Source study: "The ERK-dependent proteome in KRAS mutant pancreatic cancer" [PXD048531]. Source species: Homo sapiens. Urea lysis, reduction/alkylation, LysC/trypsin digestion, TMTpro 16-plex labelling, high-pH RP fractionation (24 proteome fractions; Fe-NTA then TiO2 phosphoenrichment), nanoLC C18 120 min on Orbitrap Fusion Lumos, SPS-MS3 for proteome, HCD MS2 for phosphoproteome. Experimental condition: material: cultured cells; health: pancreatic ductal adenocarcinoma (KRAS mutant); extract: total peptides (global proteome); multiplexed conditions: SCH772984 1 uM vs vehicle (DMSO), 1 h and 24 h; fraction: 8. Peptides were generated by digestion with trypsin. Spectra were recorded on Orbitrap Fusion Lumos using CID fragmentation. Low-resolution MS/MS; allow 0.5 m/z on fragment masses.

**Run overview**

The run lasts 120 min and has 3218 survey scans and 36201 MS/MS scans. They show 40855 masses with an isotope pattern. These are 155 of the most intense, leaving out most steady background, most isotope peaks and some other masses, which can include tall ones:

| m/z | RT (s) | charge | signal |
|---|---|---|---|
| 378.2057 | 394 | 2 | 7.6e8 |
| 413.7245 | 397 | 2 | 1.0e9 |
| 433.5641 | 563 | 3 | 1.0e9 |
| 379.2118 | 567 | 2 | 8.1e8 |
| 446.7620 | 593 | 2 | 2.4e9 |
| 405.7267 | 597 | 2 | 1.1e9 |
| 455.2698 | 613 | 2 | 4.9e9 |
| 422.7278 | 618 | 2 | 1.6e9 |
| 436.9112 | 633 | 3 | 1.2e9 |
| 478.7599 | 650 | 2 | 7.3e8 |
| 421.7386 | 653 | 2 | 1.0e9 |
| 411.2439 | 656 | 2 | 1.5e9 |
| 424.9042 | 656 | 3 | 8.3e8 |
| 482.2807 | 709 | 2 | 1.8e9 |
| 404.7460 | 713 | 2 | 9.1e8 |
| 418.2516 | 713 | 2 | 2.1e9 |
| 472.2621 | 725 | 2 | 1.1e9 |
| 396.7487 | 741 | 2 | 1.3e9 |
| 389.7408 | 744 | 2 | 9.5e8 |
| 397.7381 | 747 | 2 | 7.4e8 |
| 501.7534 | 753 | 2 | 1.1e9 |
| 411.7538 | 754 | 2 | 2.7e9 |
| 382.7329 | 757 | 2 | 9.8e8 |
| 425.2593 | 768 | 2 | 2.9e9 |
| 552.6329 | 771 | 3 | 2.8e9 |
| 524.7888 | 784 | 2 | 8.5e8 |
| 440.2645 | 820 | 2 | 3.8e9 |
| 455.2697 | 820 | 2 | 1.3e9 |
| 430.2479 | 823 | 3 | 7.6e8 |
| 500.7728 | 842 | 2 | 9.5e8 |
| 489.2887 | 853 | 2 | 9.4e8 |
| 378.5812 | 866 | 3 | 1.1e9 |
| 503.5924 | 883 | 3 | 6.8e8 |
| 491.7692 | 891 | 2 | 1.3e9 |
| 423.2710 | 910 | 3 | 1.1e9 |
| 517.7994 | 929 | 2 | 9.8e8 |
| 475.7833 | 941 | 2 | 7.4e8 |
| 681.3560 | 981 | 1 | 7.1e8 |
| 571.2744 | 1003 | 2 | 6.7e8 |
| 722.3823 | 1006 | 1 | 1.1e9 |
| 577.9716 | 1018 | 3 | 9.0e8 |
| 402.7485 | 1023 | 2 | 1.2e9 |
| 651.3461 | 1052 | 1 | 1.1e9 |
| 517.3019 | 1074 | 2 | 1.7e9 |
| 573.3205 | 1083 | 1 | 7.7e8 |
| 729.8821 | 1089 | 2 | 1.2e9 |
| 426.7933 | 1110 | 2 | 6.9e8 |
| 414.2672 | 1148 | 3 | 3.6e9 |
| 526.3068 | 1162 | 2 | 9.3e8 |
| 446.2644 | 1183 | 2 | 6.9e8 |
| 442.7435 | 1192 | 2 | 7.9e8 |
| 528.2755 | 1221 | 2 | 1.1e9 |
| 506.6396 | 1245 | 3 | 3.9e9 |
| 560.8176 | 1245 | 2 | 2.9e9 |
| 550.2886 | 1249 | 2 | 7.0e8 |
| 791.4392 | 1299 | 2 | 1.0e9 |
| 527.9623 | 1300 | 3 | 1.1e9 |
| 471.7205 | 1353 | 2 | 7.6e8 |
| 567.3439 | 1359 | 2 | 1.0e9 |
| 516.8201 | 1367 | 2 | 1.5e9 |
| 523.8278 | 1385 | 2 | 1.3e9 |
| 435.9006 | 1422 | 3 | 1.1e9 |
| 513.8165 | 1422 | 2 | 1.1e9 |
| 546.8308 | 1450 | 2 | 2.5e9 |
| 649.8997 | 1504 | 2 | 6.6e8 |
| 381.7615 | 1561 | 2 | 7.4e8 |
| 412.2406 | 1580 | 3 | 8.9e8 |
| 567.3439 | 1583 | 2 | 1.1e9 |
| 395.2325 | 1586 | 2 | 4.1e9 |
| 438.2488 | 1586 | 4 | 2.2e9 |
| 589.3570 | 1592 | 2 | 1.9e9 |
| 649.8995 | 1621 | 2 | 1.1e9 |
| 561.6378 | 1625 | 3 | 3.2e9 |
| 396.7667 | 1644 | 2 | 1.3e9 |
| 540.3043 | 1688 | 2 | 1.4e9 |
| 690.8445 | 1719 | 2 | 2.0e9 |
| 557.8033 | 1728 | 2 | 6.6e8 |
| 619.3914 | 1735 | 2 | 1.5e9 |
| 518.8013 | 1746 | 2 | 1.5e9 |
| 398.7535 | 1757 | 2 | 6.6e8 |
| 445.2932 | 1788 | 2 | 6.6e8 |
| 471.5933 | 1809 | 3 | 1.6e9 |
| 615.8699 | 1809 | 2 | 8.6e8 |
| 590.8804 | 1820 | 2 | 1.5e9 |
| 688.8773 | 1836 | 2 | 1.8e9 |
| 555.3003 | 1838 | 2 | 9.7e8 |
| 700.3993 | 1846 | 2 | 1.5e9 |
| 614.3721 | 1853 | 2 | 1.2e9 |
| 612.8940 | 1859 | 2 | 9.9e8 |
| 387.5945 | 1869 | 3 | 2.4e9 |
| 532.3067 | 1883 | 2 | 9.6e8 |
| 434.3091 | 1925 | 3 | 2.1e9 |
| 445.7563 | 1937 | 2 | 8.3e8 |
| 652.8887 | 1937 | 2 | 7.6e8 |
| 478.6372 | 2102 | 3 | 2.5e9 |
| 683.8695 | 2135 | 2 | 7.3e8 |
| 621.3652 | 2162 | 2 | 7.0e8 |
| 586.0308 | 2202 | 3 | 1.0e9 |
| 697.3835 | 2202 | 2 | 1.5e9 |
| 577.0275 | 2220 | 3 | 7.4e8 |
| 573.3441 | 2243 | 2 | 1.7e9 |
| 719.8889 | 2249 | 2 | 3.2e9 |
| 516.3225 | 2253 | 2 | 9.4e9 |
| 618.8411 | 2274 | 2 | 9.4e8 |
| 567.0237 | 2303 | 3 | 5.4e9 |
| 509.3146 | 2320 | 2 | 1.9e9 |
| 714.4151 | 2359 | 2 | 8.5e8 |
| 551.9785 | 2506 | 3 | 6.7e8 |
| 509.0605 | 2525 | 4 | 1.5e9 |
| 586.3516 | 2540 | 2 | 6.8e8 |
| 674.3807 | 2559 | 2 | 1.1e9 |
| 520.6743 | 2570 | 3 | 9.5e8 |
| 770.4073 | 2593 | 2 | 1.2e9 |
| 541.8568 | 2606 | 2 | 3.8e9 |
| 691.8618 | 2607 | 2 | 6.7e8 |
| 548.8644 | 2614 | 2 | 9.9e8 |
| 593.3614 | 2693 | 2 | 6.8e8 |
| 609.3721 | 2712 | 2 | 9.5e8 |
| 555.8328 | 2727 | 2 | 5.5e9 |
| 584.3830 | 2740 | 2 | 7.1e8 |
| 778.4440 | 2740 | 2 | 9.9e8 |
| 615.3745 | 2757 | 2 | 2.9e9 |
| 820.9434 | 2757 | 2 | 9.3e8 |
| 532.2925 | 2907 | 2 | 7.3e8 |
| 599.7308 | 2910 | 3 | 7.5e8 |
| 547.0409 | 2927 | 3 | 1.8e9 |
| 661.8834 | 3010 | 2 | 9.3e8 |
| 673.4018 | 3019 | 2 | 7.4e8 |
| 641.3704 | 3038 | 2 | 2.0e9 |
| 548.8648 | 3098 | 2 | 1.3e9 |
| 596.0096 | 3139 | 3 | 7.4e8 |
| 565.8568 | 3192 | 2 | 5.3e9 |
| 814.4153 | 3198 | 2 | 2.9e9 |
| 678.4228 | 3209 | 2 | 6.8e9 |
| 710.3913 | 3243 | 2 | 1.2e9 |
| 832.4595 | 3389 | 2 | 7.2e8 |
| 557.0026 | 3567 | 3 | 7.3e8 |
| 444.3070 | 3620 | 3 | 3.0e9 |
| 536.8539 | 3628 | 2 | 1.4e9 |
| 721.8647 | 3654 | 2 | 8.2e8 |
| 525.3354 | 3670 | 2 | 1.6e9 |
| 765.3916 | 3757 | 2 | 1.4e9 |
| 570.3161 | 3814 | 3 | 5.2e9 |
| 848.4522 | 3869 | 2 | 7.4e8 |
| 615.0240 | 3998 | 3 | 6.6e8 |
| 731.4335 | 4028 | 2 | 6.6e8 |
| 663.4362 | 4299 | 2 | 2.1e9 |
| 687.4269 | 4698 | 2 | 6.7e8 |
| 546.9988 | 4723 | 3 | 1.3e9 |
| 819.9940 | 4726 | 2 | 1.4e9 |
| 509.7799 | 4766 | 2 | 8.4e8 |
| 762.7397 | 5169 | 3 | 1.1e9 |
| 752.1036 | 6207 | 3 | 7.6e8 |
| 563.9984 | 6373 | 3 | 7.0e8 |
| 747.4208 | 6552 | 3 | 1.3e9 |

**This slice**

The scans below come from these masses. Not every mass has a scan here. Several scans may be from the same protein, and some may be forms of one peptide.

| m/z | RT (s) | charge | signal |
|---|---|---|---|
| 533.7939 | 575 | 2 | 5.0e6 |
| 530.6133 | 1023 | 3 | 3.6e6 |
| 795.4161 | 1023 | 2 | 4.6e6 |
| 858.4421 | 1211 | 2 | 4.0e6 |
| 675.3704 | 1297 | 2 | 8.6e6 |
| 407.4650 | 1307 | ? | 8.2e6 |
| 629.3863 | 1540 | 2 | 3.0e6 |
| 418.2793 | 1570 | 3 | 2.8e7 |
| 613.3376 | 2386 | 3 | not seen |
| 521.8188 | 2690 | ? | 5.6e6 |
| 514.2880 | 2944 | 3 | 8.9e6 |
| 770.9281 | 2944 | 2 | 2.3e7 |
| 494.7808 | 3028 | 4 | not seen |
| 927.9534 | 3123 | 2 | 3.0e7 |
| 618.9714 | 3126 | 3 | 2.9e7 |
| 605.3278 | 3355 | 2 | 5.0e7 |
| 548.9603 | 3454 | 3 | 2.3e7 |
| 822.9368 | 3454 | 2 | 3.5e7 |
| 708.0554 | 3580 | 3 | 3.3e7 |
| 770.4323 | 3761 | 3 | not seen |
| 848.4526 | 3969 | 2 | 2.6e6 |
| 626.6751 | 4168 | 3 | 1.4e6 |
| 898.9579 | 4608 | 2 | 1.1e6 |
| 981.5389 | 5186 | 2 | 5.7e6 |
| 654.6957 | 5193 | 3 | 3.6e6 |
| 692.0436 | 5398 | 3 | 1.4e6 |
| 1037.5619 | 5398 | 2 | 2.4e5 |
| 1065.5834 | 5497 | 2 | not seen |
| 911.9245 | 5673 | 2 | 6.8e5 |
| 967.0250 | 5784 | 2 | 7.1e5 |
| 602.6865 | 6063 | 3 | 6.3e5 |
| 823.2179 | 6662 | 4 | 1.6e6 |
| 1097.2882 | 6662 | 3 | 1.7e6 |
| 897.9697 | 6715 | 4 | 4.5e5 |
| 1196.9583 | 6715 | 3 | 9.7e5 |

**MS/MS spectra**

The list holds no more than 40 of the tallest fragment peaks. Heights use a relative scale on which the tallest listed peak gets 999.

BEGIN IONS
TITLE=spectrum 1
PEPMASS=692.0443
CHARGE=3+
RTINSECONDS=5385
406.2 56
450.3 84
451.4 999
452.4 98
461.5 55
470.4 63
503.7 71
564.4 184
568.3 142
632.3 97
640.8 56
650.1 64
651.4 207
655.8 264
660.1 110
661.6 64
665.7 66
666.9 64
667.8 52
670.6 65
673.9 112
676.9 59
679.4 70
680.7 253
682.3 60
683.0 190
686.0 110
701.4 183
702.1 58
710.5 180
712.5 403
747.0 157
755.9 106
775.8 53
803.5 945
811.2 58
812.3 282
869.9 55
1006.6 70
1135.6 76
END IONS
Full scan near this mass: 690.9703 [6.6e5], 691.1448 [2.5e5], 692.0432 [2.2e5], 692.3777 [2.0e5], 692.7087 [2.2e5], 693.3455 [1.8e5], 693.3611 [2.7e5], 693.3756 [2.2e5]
Possible sequences:
  (+304.21)-LSC(+57.02)LDLEQC(+57.02)SLK(+304.21): 99%
Peak assignments:
406.2 → y4++
451.4 → y1
452.4 → y1 iso1
470.4 → y5++
503.7 → b6++
564.4 → y2
568.3 → b7++
632.3 → b8++
651.4 → y3
686.0 → precursor-H2O+++
712.5 → b9++
747.0 → b10-H2O++
755.9 → b10++
803.5 → b11-H2O++
812.3 → b11++
1006.6 → b6
1135.6 → b7

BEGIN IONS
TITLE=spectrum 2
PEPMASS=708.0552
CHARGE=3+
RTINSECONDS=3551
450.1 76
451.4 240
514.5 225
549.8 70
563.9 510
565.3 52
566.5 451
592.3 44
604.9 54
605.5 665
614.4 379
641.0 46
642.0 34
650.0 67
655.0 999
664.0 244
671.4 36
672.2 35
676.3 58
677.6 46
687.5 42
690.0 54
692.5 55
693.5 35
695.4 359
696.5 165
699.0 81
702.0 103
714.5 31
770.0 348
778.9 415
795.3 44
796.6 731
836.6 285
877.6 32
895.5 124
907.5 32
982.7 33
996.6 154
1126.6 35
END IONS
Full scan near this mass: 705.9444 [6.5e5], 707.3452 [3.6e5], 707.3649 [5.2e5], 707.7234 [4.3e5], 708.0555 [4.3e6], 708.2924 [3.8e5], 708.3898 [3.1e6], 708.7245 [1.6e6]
Possible sequences:
  (+304.21)-AGYLM(+15.99)GLNSAEMLK(+304.21): 80%
  another sequence or form: 20%
Peak assignments:
451.4 → y1
605.5 → y8++
614.4 → b9++
641.0 → b10-H2O++
650.0 → b10++
695.4 → y3
696.5 → y3 iso1
702.0 → precursor-H2O+++
714.5 → b11++
836.6 → b13++ or y12-H2O++
877.6 → y5-H2O
895.5 → y5

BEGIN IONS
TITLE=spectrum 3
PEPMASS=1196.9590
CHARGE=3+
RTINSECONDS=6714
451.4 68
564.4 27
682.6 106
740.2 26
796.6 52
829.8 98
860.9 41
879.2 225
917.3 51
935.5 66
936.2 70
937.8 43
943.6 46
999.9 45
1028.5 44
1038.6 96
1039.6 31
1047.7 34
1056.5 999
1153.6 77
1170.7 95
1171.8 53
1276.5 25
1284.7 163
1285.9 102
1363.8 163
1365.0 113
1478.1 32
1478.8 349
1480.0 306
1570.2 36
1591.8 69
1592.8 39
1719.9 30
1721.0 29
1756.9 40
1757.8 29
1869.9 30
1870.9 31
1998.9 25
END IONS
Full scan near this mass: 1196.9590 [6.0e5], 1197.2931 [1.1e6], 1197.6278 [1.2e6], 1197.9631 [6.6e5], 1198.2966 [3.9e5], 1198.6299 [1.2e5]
Possible sequences:
  (+304.21)-PGSSYFNLNPFEVLQIDPEVTDEEIK(+304.21): 99%
Peak assignments:
451.4 → y1
564.4 → y2
682.6 → y9++
740.2 → y10++
829.8 → b12++
879.2 → b13++
917.3 → y13++
935.5 → b14++
943.6 → b6
999.9 → b15++
1038.6 → y6
1056.5 → b16++
1170.7 → b8
1171.8 → b8 iso1
1276.5 → b20++
1284.7 → b9
1285.9 → b9 iso1
1363.8 → y9
1365.0 → y9 iso1
1478.8 → y10
1480.0 → y10 iso1
1591.8 → y11
1592.8 → y11 iso1
1719.9 → y12
1721.0 → y12 iso1
1756.9 → b13
1757.8 → b13 iso1
1869.9 → b14
1870.9 → b14 iso1

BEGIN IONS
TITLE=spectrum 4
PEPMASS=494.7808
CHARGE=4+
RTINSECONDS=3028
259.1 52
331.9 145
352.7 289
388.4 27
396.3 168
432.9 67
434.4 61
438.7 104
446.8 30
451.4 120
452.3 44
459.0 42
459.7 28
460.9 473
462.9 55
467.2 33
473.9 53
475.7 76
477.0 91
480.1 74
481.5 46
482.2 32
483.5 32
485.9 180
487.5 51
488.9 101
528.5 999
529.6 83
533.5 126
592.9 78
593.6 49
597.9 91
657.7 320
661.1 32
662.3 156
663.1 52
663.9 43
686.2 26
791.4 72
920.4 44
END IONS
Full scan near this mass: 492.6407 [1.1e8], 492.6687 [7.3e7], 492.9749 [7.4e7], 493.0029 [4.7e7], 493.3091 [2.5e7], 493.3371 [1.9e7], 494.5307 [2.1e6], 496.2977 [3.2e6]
Possible sequences: no peptide assigned

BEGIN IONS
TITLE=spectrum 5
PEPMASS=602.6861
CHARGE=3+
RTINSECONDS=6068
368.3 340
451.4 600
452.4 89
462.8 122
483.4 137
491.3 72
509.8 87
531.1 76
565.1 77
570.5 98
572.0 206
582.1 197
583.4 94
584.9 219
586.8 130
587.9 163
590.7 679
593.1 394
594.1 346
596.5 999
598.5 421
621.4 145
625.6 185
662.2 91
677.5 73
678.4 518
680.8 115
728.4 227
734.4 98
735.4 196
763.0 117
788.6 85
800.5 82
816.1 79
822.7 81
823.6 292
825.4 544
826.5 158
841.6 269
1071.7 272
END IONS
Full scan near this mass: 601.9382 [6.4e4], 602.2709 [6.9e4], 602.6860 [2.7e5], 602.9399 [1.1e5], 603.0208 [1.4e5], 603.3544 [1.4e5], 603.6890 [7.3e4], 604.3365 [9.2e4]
Possible sequences:
  (+304.21)-FYLLTEHFK(+304.21): 99%
Peak assignments:
368.3 → y3++
451.4 → y1
462.8 → b5-H2O++
483.4 → y5++
531.1 → y6-H2O++
596.5 → y7++
598.5 → y2
728.4 → b3
735.4 → y3
823.6 → b4-H2O
841.6 → b4
1071.7 → b6

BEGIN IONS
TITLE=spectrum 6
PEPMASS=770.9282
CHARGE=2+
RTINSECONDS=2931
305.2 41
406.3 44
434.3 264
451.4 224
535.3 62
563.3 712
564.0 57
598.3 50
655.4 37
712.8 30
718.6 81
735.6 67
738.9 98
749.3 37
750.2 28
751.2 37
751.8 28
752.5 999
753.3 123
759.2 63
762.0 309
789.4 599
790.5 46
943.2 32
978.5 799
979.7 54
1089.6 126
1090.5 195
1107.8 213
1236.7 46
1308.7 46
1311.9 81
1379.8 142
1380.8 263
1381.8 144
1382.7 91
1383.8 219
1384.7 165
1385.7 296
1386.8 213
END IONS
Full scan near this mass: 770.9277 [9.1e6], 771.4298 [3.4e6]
Possible sequences:
  (+304.21)-EEPEPGFK(+304.21): 99%
Peak assignments:
406.3 → a1
434.3 → b1
451.4 → y1
535.3 → a2
563.3 → b2
598.3 → y2
655.4 → y3
735.6 → y4-NH3
752.5 → y4
753.3 → y4 iso1
762.0 → precursor-H2O++
789.4 → b4
790.5 → b4 iso1
978.5 → y6
979.7 → y6 iso1
1089.6 → y7-H2O
1090.5 → b7
1107.8 → y7

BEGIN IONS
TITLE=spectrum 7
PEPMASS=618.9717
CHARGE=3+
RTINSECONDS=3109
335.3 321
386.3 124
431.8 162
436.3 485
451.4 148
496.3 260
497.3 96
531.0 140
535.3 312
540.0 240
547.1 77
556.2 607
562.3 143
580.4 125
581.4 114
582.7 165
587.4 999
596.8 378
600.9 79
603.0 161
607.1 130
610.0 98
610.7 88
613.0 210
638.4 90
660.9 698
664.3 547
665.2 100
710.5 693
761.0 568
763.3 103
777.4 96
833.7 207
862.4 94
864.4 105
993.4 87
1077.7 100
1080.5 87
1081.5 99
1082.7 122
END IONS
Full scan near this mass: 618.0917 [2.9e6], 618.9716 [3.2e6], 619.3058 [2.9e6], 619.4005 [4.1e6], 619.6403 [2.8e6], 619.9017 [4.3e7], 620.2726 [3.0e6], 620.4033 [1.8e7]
Possible sequences:
  (+304.21)-GPSGC(+57.02)VESLEVTC(+57.02)R: 99%
Peak assignments:
335.3 → y2
436.3 → y3
496.3 → b7++
531.0 → b8-H2O++
535.3 → y4
540.0 → b8++
547.1 → y9++
587.4 → b9-H2O++
613.0 → precursor-H2O+++
660.9 → b10++
664.3 → y5
665.2 → y5 iso1
710.5 → b11++
761.0 → b12++
763.3 → b5
777.4 → y6
862.4 → b6
864.4 → y7
993.4 → y8

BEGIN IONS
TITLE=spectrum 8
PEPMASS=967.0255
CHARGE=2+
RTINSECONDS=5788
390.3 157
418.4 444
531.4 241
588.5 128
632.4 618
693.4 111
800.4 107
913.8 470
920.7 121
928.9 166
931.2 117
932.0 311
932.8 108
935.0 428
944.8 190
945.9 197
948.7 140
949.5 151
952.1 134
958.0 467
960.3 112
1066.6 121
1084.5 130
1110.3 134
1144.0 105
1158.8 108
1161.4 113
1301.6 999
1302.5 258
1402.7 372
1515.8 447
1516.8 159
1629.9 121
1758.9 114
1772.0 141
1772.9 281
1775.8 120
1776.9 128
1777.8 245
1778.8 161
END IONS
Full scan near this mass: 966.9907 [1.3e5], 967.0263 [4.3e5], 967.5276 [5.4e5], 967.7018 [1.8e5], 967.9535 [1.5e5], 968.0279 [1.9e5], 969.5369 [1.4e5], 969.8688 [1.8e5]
Possible sequences:
  (+304.21)-LLTPAEEVLTEEER: 90%
Peak assignments:
390.3 → a1
418.4 → b1
531.4 → b2
632.4 → b3
800.4 → b5
958.0 → precursor-H2O++
1301.6 → y11
1302.5 → y11 iso1
1402.7 → y12
1515.8 → y13
1516.8 → y13 iso1
1629.9 → b12
1758.9 → b13

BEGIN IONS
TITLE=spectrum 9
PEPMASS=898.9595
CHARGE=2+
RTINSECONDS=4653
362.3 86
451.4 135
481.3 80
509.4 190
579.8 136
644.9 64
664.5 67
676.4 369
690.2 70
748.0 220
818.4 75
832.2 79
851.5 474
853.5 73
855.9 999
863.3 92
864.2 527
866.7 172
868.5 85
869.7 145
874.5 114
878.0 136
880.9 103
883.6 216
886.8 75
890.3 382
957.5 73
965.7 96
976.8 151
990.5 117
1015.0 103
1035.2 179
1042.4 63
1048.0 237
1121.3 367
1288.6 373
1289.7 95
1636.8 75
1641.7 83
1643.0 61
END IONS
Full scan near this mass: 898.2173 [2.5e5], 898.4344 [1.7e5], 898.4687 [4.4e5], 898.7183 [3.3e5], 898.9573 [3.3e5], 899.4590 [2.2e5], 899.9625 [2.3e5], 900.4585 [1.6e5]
Possible sequences:
  (+304.21)-GFPPEAINNFC(+57.02)AR: 85%
  another sequence or form: 15%
Peak assignments:
362.3 → b1
481.3 → a2
509.4 → b2
644.9 → y11++
890.3 → precursor-H2O++
965.7 → y8
1288.6 → y11
1289.7 → y11 iso1

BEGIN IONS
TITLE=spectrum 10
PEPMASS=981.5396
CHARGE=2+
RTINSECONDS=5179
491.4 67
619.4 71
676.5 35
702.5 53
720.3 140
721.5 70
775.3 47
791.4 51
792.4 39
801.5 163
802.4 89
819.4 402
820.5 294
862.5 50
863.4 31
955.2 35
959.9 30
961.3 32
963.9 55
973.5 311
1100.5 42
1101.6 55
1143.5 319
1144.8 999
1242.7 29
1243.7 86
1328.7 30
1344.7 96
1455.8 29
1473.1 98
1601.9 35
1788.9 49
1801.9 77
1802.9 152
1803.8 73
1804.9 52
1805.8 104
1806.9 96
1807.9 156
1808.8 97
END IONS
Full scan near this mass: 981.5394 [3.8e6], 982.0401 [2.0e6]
Possible sequences:
  (+304.21)-GEQTVPALNLQNAFR: 90%
Peak assignments:
491.4 → b2
619.4 → b3
702.5 → b4-H2O
720.3 → b4
721.5 → b4 iso1
791.4 → a5
801.5 → b5-H2O
819.4 → b5
862.5 → y7
863.4 → y7 iso1
973.5 → precursor-NH3++
1100.5 → b8
1143.5 → y10
1242.7 → y11
1455.8 → b11

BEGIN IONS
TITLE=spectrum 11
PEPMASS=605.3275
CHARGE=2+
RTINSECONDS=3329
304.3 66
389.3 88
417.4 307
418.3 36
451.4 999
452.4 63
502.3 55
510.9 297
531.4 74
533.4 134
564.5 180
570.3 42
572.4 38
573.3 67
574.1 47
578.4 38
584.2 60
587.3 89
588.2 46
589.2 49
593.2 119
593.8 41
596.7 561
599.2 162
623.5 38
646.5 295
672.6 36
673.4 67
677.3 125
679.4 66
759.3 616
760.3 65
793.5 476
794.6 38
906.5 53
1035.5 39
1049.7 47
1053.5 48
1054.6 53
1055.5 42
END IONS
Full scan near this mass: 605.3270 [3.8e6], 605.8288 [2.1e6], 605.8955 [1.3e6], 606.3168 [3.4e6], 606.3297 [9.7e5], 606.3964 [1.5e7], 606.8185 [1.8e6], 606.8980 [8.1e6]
Possible sequences:
  (+42.01)-M(+15.99)NINDLK(+304.21): 99%
Peak assignments:
304.3 → b2
389.3 → a3
417.4 → b3
418.3 → b3 iso1
451.4 → y1
452.4 → y1 iso1
510.9 → y6++
531.4 → b4
564.5 → y2
596.7 → precursor-H2O++
646.5 → b5
679.4 → y3
759.3 → b6
760.3 → b6 iso1
793.5 → y4
794.6 → y4 iso1

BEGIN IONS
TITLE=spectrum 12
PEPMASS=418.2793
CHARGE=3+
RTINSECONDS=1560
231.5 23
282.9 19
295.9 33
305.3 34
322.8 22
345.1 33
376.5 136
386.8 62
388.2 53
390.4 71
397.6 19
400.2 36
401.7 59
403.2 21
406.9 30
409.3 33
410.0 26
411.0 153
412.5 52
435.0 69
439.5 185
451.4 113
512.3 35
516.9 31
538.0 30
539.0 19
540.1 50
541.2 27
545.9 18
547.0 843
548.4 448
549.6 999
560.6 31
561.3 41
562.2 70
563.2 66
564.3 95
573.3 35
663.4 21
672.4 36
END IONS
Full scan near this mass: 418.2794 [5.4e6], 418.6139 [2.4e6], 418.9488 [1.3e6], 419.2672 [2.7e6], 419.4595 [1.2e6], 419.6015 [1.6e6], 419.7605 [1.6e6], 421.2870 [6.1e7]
Possible sequences: unidentified

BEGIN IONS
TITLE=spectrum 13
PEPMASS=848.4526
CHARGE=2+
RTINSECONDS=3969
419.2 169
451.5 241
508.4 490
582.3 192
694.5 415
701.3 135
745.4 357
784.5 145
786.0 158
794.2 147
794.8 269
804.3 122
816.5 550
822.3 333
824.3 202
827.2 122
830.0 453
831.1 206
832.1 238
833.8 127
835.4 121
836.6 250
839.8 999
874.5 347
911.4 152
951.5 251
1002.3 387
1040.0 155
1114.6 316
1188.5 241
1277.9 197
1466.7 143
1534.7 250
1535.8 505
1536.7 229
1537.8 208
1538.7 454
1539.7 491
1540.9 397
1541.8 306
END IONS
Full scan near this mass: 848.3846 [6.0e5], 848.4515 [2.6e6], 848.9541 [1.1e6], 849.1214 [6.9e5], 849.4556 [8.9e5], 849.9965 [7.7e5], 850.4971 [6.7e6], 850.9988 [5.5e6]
Possible sequences:
  (+304.21)-NYYEQWGK(+304.21): 99%
Peak assignments:
419.2 → b1
451.5 → y1
508.4 → y2
582.3 → b2
694.5 → y3
745.4 → b3
822.3 → y4
839.8 → precursor-H2O++
874.5 → b4
951.5 → y5
1002.3 → b5
1114.6 → y6
1188.5 → b6

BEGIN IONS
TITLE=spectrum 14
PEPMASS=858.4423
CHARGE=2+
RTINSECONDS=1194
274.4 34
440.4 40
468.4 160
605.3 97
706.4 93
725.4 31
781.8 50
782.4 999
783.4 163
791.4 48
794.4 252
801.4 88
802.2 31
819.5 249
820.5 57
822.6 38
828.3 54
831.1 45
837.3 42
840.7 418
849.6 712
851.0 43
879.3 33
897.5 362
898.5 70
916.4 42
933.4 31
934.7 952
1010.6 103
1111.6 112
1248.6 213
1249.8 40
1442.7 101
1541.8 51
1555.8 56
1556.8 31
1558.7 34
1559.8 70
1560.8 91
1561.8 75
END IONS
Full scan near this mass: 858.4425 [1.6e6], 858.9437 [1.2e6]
Possible sequences:
  (+304.21)-YHTIN(+0.98)GHNAEVR: 98%
Peak assignments:
274.4 → y2
468.4 → b1
605.3 → b2
706.4 → b3
725.4 → y6
782.4 → y7
783.4 → y7 iso1
791.4 → a4
801.4 → b4-H2O
802.2 → b4-H2O iso1
819.5 → b4
820.5 → b4 iso1
849.6 → precursor-H2O++
879.3 → y8-H2O
897.5 → y8
898.5 → y8 iso1
916.4 → b5-H2O
934.7 → b5
1010.6 → y9
1111.6 → y10
1248.6 → y11
1249.8 → y11 iso1
1442.7 → b10
1541.8 → b11

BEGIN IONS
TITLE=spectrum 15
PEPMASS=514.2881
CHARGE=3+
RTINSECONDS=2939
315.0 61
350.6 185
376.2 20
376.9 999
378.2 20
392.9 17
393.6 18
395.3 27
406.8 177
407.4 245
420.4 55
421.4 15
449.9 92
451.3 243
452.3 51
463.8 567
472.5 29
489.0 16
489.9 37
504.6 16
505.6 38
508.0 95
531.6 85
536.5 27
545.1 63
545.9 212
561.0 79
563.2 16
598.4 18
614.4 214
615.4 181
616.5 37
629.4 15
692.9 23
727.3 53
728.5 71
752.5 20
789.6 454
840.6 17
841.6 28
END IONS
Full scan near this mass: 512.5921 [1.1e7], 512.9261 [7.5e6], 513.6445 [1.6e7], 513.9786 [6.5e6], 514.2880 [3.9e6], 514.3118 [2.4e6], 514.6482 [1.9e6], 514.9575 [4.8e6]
Possible sequences:
  (+304.21)-EEPEPGFK(+304.21): 95%
Peak assignments:
376.9 → y4++
395.3 → b4++
451.3 → y1
452.3 → y1 iso1
489.9 → y6++
545.9 → b7++
789.6 → b4

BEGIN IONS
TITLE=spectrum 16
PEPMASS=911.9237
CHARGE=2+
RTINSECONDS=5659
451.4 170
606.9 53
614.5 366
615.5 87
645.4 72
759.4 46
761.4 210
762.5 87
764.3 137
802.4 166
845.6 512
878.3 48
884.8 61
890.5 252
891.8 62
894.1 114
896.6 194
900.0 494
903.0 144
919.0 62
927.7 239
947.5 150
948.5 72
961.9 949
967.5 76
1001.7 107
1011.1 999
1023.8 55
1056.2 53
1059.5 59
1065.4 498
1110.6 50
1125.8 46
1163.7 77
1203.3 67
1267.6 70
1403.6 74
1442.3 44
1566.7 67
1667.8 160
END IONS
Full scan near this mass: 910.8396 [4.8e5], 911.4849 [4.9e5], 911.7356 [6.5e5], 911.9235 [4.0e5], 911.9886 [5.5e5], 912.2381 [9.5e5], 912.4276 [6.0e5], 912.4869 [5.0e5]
Possible sequences:
  (+304.21)-WC(+57.02)IYPTYDYTH: 85%
  another sequence or form: 15%
Peak assignments:
764.3 → b3
878.3 → y7-H2O
896.6 → y7
903.0 → precursor-H2O++
927.7 → b4
1059.5 → y8
1125.8 → b6
1403.6 → b8
1566.7 → b9
1667.8 → b10

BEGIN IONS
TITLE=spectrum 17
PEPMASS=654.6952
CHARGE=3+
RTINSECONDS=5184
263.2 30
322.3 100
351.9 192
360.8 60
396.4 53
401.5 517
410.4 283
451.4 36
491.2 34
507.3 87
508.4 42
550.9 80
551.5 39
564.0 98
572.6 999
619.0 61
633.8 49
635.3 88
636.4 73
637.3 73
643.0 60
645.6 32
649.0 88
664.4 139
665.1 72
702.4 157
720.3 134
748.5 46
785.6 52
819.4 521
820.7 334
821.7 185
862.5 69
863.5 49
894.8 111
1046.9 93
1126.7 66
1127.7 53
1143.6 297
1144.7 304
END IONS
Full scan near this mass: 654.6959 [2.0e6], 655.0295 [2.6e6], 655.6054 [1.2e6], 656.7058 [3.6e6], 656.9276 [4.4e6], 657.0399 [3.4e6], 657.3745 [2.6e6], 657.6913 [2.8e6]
The same neutral mass as scan 10, at another charge and at about the same time. The peaks in common include that scan's b2, b4, b5, y7 and y10.
Possible sequences:
  (+304.21)-GEQTVPALNLQNAFR: 99%
Peak assignments:
322.3 → y2
410.4 → b5++
491.2 → b2
507.3 → y4
550.9 → b8++
564.0 → y10-NH3++
572.6 → y10++
635.3 → y5
649.0 → precursor-H2O+++
664.4 → b10++
702.4 → b4-H2O
720.3 → b4
748.5 → y6
785.6 → b12++
819.4 → b5
820.7 → b13++
862.5 → y7
863.5 → y7 iso1
894.8 → b14++
1126.7 → y10-NH3
1127.7 → y10-NH3 iso1
1143.6 → y10

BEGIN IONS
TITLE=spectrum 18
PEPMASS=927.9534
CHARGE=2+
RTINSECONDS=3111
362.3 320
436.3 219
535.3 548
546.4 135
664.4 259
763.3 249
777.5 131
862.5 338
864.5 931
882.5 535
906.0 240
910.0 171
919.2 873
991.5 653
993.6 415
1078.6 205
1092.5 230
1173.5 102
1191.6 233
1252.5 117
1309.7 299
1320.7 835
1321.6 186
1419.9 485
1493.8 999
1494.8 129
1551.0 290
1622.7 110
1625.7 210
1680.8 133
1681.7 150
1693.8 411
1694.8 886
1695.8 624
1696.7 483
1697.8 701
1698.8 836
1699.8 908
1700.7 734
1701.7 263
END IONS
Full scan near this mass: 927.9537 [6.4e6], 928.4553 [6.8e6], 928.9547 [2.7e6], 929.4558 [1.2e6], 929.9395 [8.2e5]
The same neutral mass as scan 7, at another charge and at about the same time. The peaks in common include that scan's b5, b6, y3, y4, y5, y6, y7 and y8.
Possible sequences:
  (+304.21)-GPSGC(+57.02)VESLEVTC(+57.02)R: 99%
Peak assignments:
362.3 → b1
436.3 → y3
535.3 → y4
546.4 → b3
664.4 → y5
763.3 → b5
777.5 → y6
862.5 → b6
864.5 → y7
919.2 → precursor-H2O++
991.5 → b7
993.6 → y8
1078.6 → b8
1092.5 → y9
1173.5 → b9-H2O
1191.6 → b9
1252.5 → y10
1309.7 → y11
1320.7 → b10
1321.6 → b10 iso1
1419.9 → b11
1493.8 → y13
1494.8 → y13 iso1
1680.8 → b13
1681.7 → b13 iso1

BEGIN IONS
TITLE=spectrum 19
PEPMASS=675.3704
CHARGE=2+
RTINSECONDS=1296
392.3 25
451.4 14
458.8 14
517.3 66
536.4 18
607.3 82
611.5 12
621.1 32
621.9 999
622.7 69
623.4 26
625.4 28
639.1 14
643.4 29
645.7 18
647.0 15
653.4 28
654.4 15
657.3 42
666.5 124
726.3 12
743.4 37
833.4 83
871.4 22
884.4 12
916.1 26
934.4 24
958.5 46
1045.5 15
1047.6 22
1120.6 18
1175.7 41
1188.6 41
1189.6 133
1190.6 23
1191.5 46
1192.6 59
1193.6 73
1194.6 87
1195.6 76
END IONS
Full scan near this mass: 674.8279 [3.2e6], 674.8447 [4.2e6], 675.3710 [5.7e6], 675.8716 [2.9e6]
Possible sequences:
  (+304.21)-SSGAPETLQR: 99%
Peak assignments:
392.3 → b1
517.3 → y4
607.3 → b4
666.5 → precursor-H2O++
743.4 → y6
833.4 → b6
871.4 → y8
934.4 → b7
958.5 → y9
1047.6 → b8
1175.7 → b9

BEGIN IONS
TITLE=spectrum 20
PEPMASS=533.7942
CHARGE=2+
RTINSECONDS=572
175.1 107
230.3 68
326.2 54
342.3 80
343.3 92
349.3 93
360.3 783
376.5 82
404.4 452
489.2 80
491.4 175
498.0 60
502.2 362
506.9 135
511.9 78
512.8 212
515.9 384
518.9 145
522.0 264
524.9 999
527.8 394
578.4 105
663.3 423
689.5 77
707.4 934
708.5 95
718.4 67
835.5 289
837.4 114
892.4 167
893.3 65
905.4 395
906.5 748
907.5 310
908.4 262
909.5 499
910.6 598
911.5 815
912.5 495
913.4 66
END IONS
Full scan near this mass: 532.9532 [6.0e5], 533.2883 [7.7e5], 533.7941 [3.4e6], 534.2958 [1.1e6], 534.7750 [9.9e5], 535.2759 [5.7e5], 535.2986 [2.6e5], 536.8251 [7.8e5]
Possible sequences:
  (+304.21)-VSSEQGR: 99%
Peak assignments:
175.1 → y1
342.3 → y3-H2O
343.3 → y3-NH3
360.3 → y3
376.5 → a1
404.4 → b1
489.2 → y4
491.4 → b2
524.9 → precursor-H2O++
578.4 → b3
663.3 → y6
689.5 → b4-H2O
707.4 → b4
708.5 → b4 iso1
835.5 → b5
892.4 → b6
893.3 → b6 iso1

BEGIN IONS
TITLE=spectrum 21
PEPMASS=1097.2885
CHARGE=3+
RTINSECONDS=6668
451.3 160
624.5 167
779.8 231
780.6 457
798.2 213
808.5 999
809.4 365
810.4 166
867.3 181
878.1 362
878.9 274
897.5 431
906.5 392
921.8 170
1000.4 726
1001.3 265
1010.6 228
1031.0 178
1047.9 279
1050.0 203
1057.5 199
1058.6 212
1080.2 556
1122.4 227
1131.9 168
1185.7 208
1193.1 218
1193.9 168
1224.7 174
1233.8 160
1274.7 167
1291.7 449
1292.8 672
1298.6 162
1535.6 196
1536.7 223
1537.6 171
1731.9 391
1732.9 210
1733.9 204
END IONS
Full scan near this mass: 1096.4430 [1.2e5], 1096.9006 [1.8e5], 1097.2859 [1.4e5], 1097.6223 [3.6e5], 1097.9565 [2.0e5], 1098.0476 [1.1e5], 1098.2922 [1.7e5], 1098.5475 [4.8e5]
Possible sequences:
  (+304.21)-EWATNPGLFSQPVPAVPVSSIPLFK(+304.21): 90%
Peak assignments:
451.3 → y1
779.8 → y12++
808.5 → y4
809.4 → y4 iso1
878.1 → y14++
906.5 → b5
921.8 → y5
1000.4 → b16++
1050.0 → y17-H2O++
1193.1 → y20++
1274.7 → y9-NH3
1291.7 → y9
1535.6 → b11
1536.7 → b11 iso1
1731.9 → b13
1732.9 → b13 iso1

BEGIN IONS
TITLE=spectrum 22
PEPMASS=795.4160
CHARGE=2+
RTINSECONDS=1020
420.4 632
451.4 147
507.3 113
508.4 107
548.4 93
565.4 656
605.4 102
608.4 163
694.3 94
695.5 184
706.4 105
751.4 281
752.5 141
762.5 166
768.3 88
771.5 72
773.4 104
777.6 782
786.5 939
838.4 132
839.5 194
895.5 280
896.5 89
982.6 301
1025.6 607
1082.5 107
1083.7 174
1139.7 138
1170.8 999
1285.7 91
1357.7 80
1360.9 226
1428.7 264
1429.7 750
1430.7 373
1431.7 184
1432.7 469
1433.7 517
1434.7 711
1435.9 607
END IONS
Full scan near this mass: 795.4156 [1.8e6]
Possible sequences:
  (+304.21)-DSTSGSGEGGK(+304.21): 99%
Peak assignments:
420.4 → b1
451.4 → y1
507.3 → b2
548.4 → y3-NH3
565.4 → y3
608.4 → b3
695.5 → b4
751.4 → y5
786.5 → precursor-H2O++
838.4 → y6
839.5 → b6
895.5 → y7
896.5 → b7
982.6 → y8
1025.6 → b8
1082.5 → b9
1083.7 → y9
1139.7 → b10
1170.8 → y10

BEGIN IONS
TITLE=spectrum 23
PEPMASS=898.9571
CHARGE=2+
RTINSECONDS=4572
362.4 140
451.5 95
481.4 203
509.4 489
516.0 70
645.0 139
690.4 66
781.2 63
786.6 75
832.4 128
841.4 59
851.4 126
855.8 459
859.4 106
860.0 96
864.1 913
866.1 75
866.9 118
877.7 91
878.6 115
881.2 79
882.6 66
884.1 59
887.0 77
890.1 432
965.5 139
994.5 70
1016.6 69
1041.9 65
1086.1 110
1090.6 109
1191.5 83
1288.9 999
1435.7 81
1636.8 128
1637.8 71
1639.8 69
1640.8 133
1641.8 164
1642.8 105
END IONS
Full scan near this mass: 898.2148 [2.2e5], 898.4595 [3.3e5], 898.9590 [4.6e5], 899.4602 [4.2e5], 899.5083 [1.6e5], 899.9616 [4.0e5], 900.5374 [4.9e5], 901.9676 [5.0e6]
Same precursor as scan 9. Recurring here: that scan's b1, b2, y8, y11 and y11++.
Possible sequences:
  (+304.21)-GFPPEAINNFC(+57.02)AR: 90%
Peak assignments:
362.4 → b1
481.4 → a2
509.4 → b2
645.0 → y11++
781.2 → y6
832.4 → b5
890.1 → precursor-H2O++
965.5 → y8
1016.6 → b7
1191.5 → y10
1288.9 → y11
1435.7 → y12

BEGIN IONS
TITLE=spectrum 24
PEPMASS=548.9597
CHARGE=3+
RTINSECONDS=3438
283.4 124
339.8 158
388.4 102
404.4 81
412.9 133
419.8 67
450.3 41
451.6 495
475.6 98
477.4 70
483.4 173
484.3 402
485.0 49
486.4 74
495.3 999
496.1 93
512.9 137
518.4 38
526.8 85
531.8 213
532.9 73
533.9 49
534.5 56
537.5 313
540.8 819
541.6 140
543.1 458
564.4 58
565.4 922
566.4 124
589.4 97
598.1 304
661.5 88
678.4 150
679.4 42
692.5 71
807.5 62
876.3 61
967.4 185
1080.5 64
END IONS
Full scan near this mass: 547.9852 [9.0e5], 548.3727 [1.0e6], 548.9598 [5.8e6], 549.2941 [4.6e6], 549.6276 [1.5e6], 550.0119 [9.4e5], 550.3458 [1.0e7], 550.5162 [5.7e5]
Possible sequences:
  (+304.21)-SWNDC(+57.02)LNK(+304.21): 99%
Peak assignments:
283.4 → y2++
339.8 → y3++
404.4 → b4++
419.8 → y4++
451.6 → y1
477.4 → y5++
484.3 → b5++
531.8 → b6-H2O++
534.5 → y6++
540.8 → b6++
543.1 → precursor-H2O+++
565.4 → y2
566.4 → y2 iso1
598.1 → b7++
661.5 → y3-NH3
678.4 → y3
679.4 → y3 iso1
692.5 → b3
807.5 → b4
967.4 → b5
1080.5 → b6

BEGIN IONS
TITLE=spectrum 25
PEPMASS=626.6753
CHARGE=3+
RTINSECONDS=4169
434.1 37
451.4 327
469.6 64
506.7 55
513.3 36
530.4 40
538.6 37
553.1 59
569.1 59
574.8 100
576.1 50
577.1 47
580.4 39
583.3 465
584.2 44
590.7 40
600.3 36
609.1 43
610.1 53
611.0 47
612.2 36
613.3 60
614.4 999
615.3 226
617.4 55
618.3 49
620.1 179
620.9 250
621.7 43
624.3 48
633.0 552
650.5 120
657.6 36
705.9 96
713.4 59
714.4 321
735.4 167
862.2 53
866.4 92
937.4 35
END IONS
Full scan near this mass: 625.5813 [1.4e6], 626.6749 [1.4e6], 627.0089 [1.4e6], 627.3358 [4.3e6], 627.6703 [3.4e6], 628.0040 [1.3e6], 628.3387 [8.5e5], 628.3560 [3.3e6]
Possible sequences:
  (+304.21)-EAMVMANNVYK(+304.21): 99%
Peak assignments:
451.4 → y1
506.7 → y6++
583.3 → b8++
614.4 → y2
615.3 → y2 iso1
620.9 → precursor-H2O+++
633.0 → b9++
713.4 → y3
714.4 → b10++
735.4 → b4
866.4 → b5
937.4 → b6

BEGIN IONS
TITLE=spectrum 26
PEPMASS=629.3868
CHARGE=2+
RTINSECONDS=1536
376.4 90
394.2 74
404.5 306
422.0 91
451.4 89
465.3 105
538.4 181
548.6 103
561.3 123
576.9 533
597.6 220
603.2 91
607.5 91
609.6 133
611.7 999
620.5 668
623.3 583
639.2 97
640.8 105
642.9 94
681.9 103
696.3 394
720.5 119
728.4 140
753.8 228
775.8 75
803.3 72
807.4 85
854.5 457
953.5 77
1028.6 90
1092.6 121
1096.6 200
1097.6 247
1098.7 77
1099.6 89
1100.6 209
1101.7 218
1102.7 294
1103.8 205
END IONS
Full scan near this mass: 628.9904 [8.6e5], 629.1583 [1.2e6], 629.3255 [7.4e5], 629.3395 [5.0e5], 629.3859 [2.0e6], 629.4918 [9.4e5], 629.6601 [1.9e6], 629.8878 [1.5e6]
Possible sequences:
  (+304.21)-VGSTASK(+304.21): 99%
Peak assignments:
376.4 → a1
404.5 → b1
451.4 → y1
538.4 → y2
548.6 → b3
609.6 → y3
620.5 → precursor-H2O++
720.5 → b5
807.4 → b6
854.5 → y6

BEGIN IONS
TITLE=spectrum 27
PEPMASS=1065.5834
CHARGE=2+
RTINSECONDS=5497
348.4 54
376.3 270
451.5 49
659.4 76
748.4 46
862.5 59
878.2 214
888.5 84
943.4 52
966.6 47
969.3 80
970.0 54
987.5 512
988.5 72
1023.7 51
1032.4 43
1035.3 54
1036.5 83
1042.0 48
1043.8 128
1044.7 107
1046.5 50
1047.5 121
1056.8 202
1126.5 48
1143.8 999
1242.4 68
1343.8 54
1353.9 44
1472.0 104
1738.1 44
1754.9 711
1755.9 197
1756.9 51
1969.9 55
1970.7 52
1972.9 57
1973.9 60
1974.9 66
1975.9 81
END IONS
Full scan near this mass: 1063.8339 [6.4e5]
Relative to scan 10, this peptide measures about 168.09 Da heavier. Shared peaks include scan 10's y7 and y10. Moved by the same mass: that scan's b2 to 659.4 (b4 here), b4 to 888.5 (b6 here), b5 to 987.5 (b7 here).
Possible sequences:
  (+304.21)-APGEQTVPALNLQNAFR: 99%
Peak assignments:
348.4 → a1
376.3 → b1
659.4 → b4
748.4 → y6
862.5 → y7
878.2 → y16++
888.5 → b6
987.5 → b7
988.5 → b7 iso1
1046.5 → y9
1056.8 → precursor-H2O++
1126.5 → y10-NH3
1143.8 → y10
1343.8 → y12
1472.0 → y13
1738.1 → b14
1754.9 → y16
1755.9 → y16 iso1

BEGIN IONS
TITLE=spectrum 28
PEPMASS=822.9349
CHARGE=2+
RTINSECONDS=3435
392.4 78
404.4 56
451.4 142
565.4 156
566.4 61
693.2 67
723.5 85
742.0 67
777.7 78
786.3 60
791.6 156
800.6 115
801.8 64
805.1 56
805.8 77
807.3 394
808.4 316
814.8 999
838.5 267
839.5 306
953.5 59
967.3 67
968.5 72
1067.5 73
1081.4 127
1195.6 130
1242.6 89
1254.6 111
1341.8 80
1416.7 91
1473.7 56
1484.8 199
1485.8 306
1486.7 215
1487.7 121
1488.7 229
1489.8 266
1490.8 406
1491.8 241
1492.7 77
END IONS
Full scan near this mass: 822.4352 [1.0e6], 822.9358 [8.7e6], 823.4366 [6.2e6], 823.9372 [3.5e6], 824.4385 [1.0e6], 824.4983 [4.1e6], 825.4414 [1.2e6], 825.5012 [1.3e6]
The same neutral mass as scan 24, in a different charge state and at about the same time. Shared peaks include that scan's b4, b5, y1 and y2.
Possible sequences:
  (+304.21)-SWNDC(+57.02)LNK(+304.21): 99%
Peak assignments:
392.4 → b1
451.4 → y1
565.4 → y2
566.4 → y2 iso1
807.3 → b4
814.8 → precursor-NH3++
838.5 → y4
953.5 → y5
967.3 → b5
1067.5 → y6

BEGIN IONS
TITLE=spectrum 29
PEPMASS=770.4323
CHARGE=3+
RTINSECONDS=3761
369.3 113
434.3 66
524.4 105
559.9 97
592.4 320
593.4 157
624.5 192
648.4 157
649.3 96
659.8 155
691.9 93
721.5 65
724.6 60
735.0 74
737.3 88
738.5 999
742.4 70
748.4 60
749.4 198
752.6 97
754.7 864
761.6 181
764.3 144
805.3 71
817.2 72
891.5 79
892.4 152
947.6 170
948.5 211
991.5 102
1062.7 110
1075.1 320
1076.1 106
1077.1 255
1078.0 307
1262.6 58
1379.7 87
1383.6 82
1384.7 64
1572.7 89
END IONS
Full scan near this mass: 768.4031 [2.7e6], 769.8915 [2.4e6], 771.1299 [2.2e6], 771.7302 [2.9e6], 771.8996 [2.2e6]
Possible sequences:
  (+304.21)-K(+304.21)PNVAEAGEQFGQLGR: 99%
Peak assignments:
369.3 → b1++
524.4 → b4++
559.9 → b5++
624.5 → b6++
659.8 → b7++
737.3 → b1
738.5 → y14++
805.3 → y7
817.2 → b10++
948.5 → b3
991.5 → y9
1062.7 → y10
1262.6 → y12
1572.7 → y15

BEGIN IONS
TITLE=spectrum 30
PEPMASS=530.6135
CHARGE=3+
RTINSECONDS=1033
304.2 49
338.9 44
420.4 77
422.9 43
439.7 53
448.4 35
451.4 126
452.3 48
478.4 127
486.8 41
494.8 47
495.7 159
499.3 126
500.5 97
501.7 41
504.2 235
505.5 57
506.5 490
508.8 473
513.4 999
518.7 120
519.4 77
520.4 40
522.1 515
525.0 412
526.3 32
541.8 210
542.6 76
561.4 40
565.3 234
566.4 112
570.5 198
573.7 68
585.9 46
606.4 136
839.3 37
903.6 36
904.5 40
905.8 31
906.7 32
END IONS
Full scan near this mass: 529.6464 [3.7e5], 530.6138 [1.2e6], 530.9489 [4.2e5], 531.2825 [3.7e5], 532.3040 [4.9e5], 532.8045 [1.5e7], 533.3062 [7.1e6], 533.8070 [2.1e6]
The same neutral mass as scan 22, at another charge and at about the same time. Recurring here: that scan's b6, y1 and y3.
Possible sequences:
  (+304.21)-DSTSGSGEGGK(+304.21): 99%
Peak assignments:
448.4 → y7++
451.4 → y1
452.3 → y1 iso1
508.8 → y2
513.4 → b8++
525.0 → precursor-H2O+++
541.8 → b9++
561.4 → b10-H2O++
565.3 → y3
566.4 → y3 iso1
570.5 → b10++
585.9 → y10++
839.3 → b6

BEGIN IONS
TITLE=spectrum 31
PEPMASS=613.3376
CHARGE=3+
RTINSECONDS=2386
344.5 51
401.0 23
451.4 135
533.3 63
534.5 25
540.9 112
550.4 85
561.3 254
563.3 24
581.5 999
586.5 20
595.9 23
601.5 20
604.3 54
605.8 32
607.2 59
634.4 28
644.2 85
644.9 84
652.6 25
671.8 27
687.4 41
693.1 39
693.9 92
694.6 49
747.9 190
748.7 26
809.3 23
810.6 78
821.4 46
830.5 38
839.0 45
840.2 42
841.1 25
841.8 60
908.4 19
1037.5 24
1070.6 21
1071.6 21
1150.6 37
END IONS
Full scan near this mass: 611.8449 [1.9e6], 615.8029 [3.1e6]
Possible sequences:
  (+304.21)-NDSTADELHVK(+304.21) with an M+1 precursor: 99%
Peak assignments:
344.5 → y3++
451.4 → y1
533.3 → y2-NH3
550.4 → y2
604.3 → b3-NH3
607.2 → precursor-H2O+++
644.2 → b9++
652.6 → y9++
687.4 → y3
693.9 → b10++
908.4 → b6
1037.5 → b7
1150.6 → b8

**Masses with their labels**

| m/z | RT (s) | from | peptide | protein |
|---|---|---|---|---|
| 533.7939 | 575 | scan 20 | (+304.21)-VSSEQGR | TANGO6 |
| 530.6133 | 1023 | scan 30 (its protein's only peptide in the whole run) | (+304.21)-DSTSGSGEGGK(+304.21) | DNAJB14 (rests on one peptide) |
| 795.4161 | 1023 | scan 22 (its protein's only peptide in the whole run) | (+304.21)-DSTSGSGEGGK(+304.21) | DNAJB14 (rests on one peptide) |
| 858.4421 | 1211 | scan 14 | (+304.21)-YHTIN(+0.98)GHNAEVR | HNRNPA2B1 |
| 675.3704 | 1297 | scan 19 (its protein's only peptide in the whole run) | (+304.21)-SSGAPETLQR | TARS2 (rests on one peptide) |
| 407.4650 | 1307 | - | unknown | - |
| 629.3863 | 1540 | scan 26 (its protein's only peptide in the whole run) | (+304.21)-VGSTASK(+304.21) | MED13 (or a close relative) (rests on one peptide) |
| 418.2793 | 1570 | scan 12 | unknown | - |
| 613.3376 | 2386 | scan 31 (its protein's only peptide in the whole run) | (+304.21)-NDSTADELHVK(+304.21) with an M+1 precursor | R3HCC1L (rests on one peptide) |
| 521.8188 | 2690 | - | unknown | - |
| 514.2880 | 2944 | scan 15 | (+304.21)-EEPEPGFK(+304.21) | QARS1 |
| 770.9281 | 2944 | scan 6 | (+304.21)-EEPEPGFK(+304.21) | QARS1 |
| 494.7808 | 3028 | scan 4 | unknown | - |
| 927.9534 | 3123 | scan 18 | (+304.21)-GPSGC(+57.02)VESLEVTC(+57.02)R | QARS1 |
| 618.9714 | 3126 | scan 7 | (+304.21)-GPSGC(+57.02)VESLEVTC(+57.02)R | QARS1 |
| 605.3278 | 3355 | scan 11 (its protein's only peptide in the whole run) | (+42.01)-M(+15.99)NINDLK(+304.21) | UAP1 (rests on one peptide) |
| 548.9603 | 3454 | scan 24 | (+304.21)-SWNDC(+57.02)LNK(+304.21) | SUPT16H |
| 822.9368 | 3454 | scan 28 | (+304.21)-SWNDC(+57.02)LNK(+304.21) | SUPT16H |
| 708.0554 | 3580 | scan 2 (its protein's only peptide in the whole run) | (+304.21)-AGYLM(+15.99)GLNSAEMLK(+304.21) (uncertain) | MYH13, if the peptide is right (rests on one peptide) |
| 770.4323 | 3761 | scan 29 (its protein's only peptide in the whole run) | (+304.21)-K(+304.21)PNVAEAGEQFGQLGR | F8A1 (rests on one peptide) |
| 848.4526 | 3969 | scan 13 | (+304.21)-NYYEQWGK(+304.21) | HNRNPA2B1 |
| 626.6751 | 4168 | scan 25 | (+304.21)-EAMVMANNVYK(+304.21) | ANAPC7 |
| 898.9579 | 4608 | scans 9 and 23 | (+304.21)-GFPPEAINNFC(+57.02)AR | QARS1 |
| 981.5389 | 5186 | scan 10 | (+304.21)-GEQTVPALNLQNAFR | SUPT16H |
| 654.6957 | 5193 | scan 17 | (+304.21)-GEQTVPALNLQNAFR | SUPT16H |
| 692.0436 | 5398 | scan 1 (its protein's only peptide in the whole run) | (+304.21)-LSC(+57.02)LDLEQC(+57.02)SLK(+304.21) | MALT1 (rests on one peptide) |
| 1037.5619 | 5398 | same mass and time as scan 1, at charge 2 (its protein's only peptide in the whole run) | (+304.21)-LSC(+57.02)LDLEQC(+57.02)SLK(+304.21) | MALT1 (rests on one peptide) |
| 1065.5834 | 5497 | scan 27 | (+304.21)-APGEQTVPALNLQNAFR | SUPT16H |
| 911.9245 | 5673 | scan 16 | (+304.21)-WC(+57.02)IYPTYDYTH | QARS1 |
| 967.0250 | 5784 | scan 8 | (+304.21)-LLTPAEEVLTEEER | TANGO6 |
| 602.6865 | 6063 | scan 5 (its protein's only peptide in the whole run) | (+304.21)-FYLLTEHFK(+304.21) | ZNF121 (rests on one peptide) |
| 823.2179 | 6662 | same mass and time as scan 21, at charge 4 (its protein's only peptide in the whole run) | (+304.21)-EWATNPGLFSQPVPAVPVSSIPLFK(+304.21) | NAB2 (rests on one peptide) |
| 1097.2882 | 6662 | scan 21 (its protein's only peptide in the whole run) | (+304.21)-EWATNPGLFSQPVPAVPVSSIPLFK(+304.21) | NAB2 (rests on one peptide) |
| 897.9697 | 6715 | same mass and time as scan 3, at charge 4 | (+304.21)-PGSSYFNLNPFEVLQIDPEVTDEEIK(+304.21) | DNAJC8 |
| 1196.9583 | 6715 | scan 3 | (+304.21)-PGSSYFNLNPFEVLQIDPEVTDEEIK(+304.21) | DNAJC8 |

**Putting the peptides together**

- Scans 6, 7, 9, 15, 16, 18 and 23: 4 peptides of Glutamine--tRNA ligase (QARS1, P47897). These scans cover residues 432-442, 526-538, 621-628 and 653-666 of its 775 residues.
- Scans 8 and 20: 2 peptides of Transport and Golgi organization protein 6 homolog (TANGO6, Q9C0B7). These scans cover residues 239-252 and 568-574 of its 1094 residues.
- Scans 10, 17, 24, 27 and 28: 3 peptides of FACT complex subunit SPT16 (SUPT16H, Q9Y5B9). These scans cover residues 149-156 and 607-623 of its 1047 residues.
- Scans 13 and 14: 2 peptides of Heterogeneous nuclear ribonucleoproteins A2/B1 (HNRNPA2B1, P22626). These scans cover residues 39-46 and 174-185 of its 353 residues.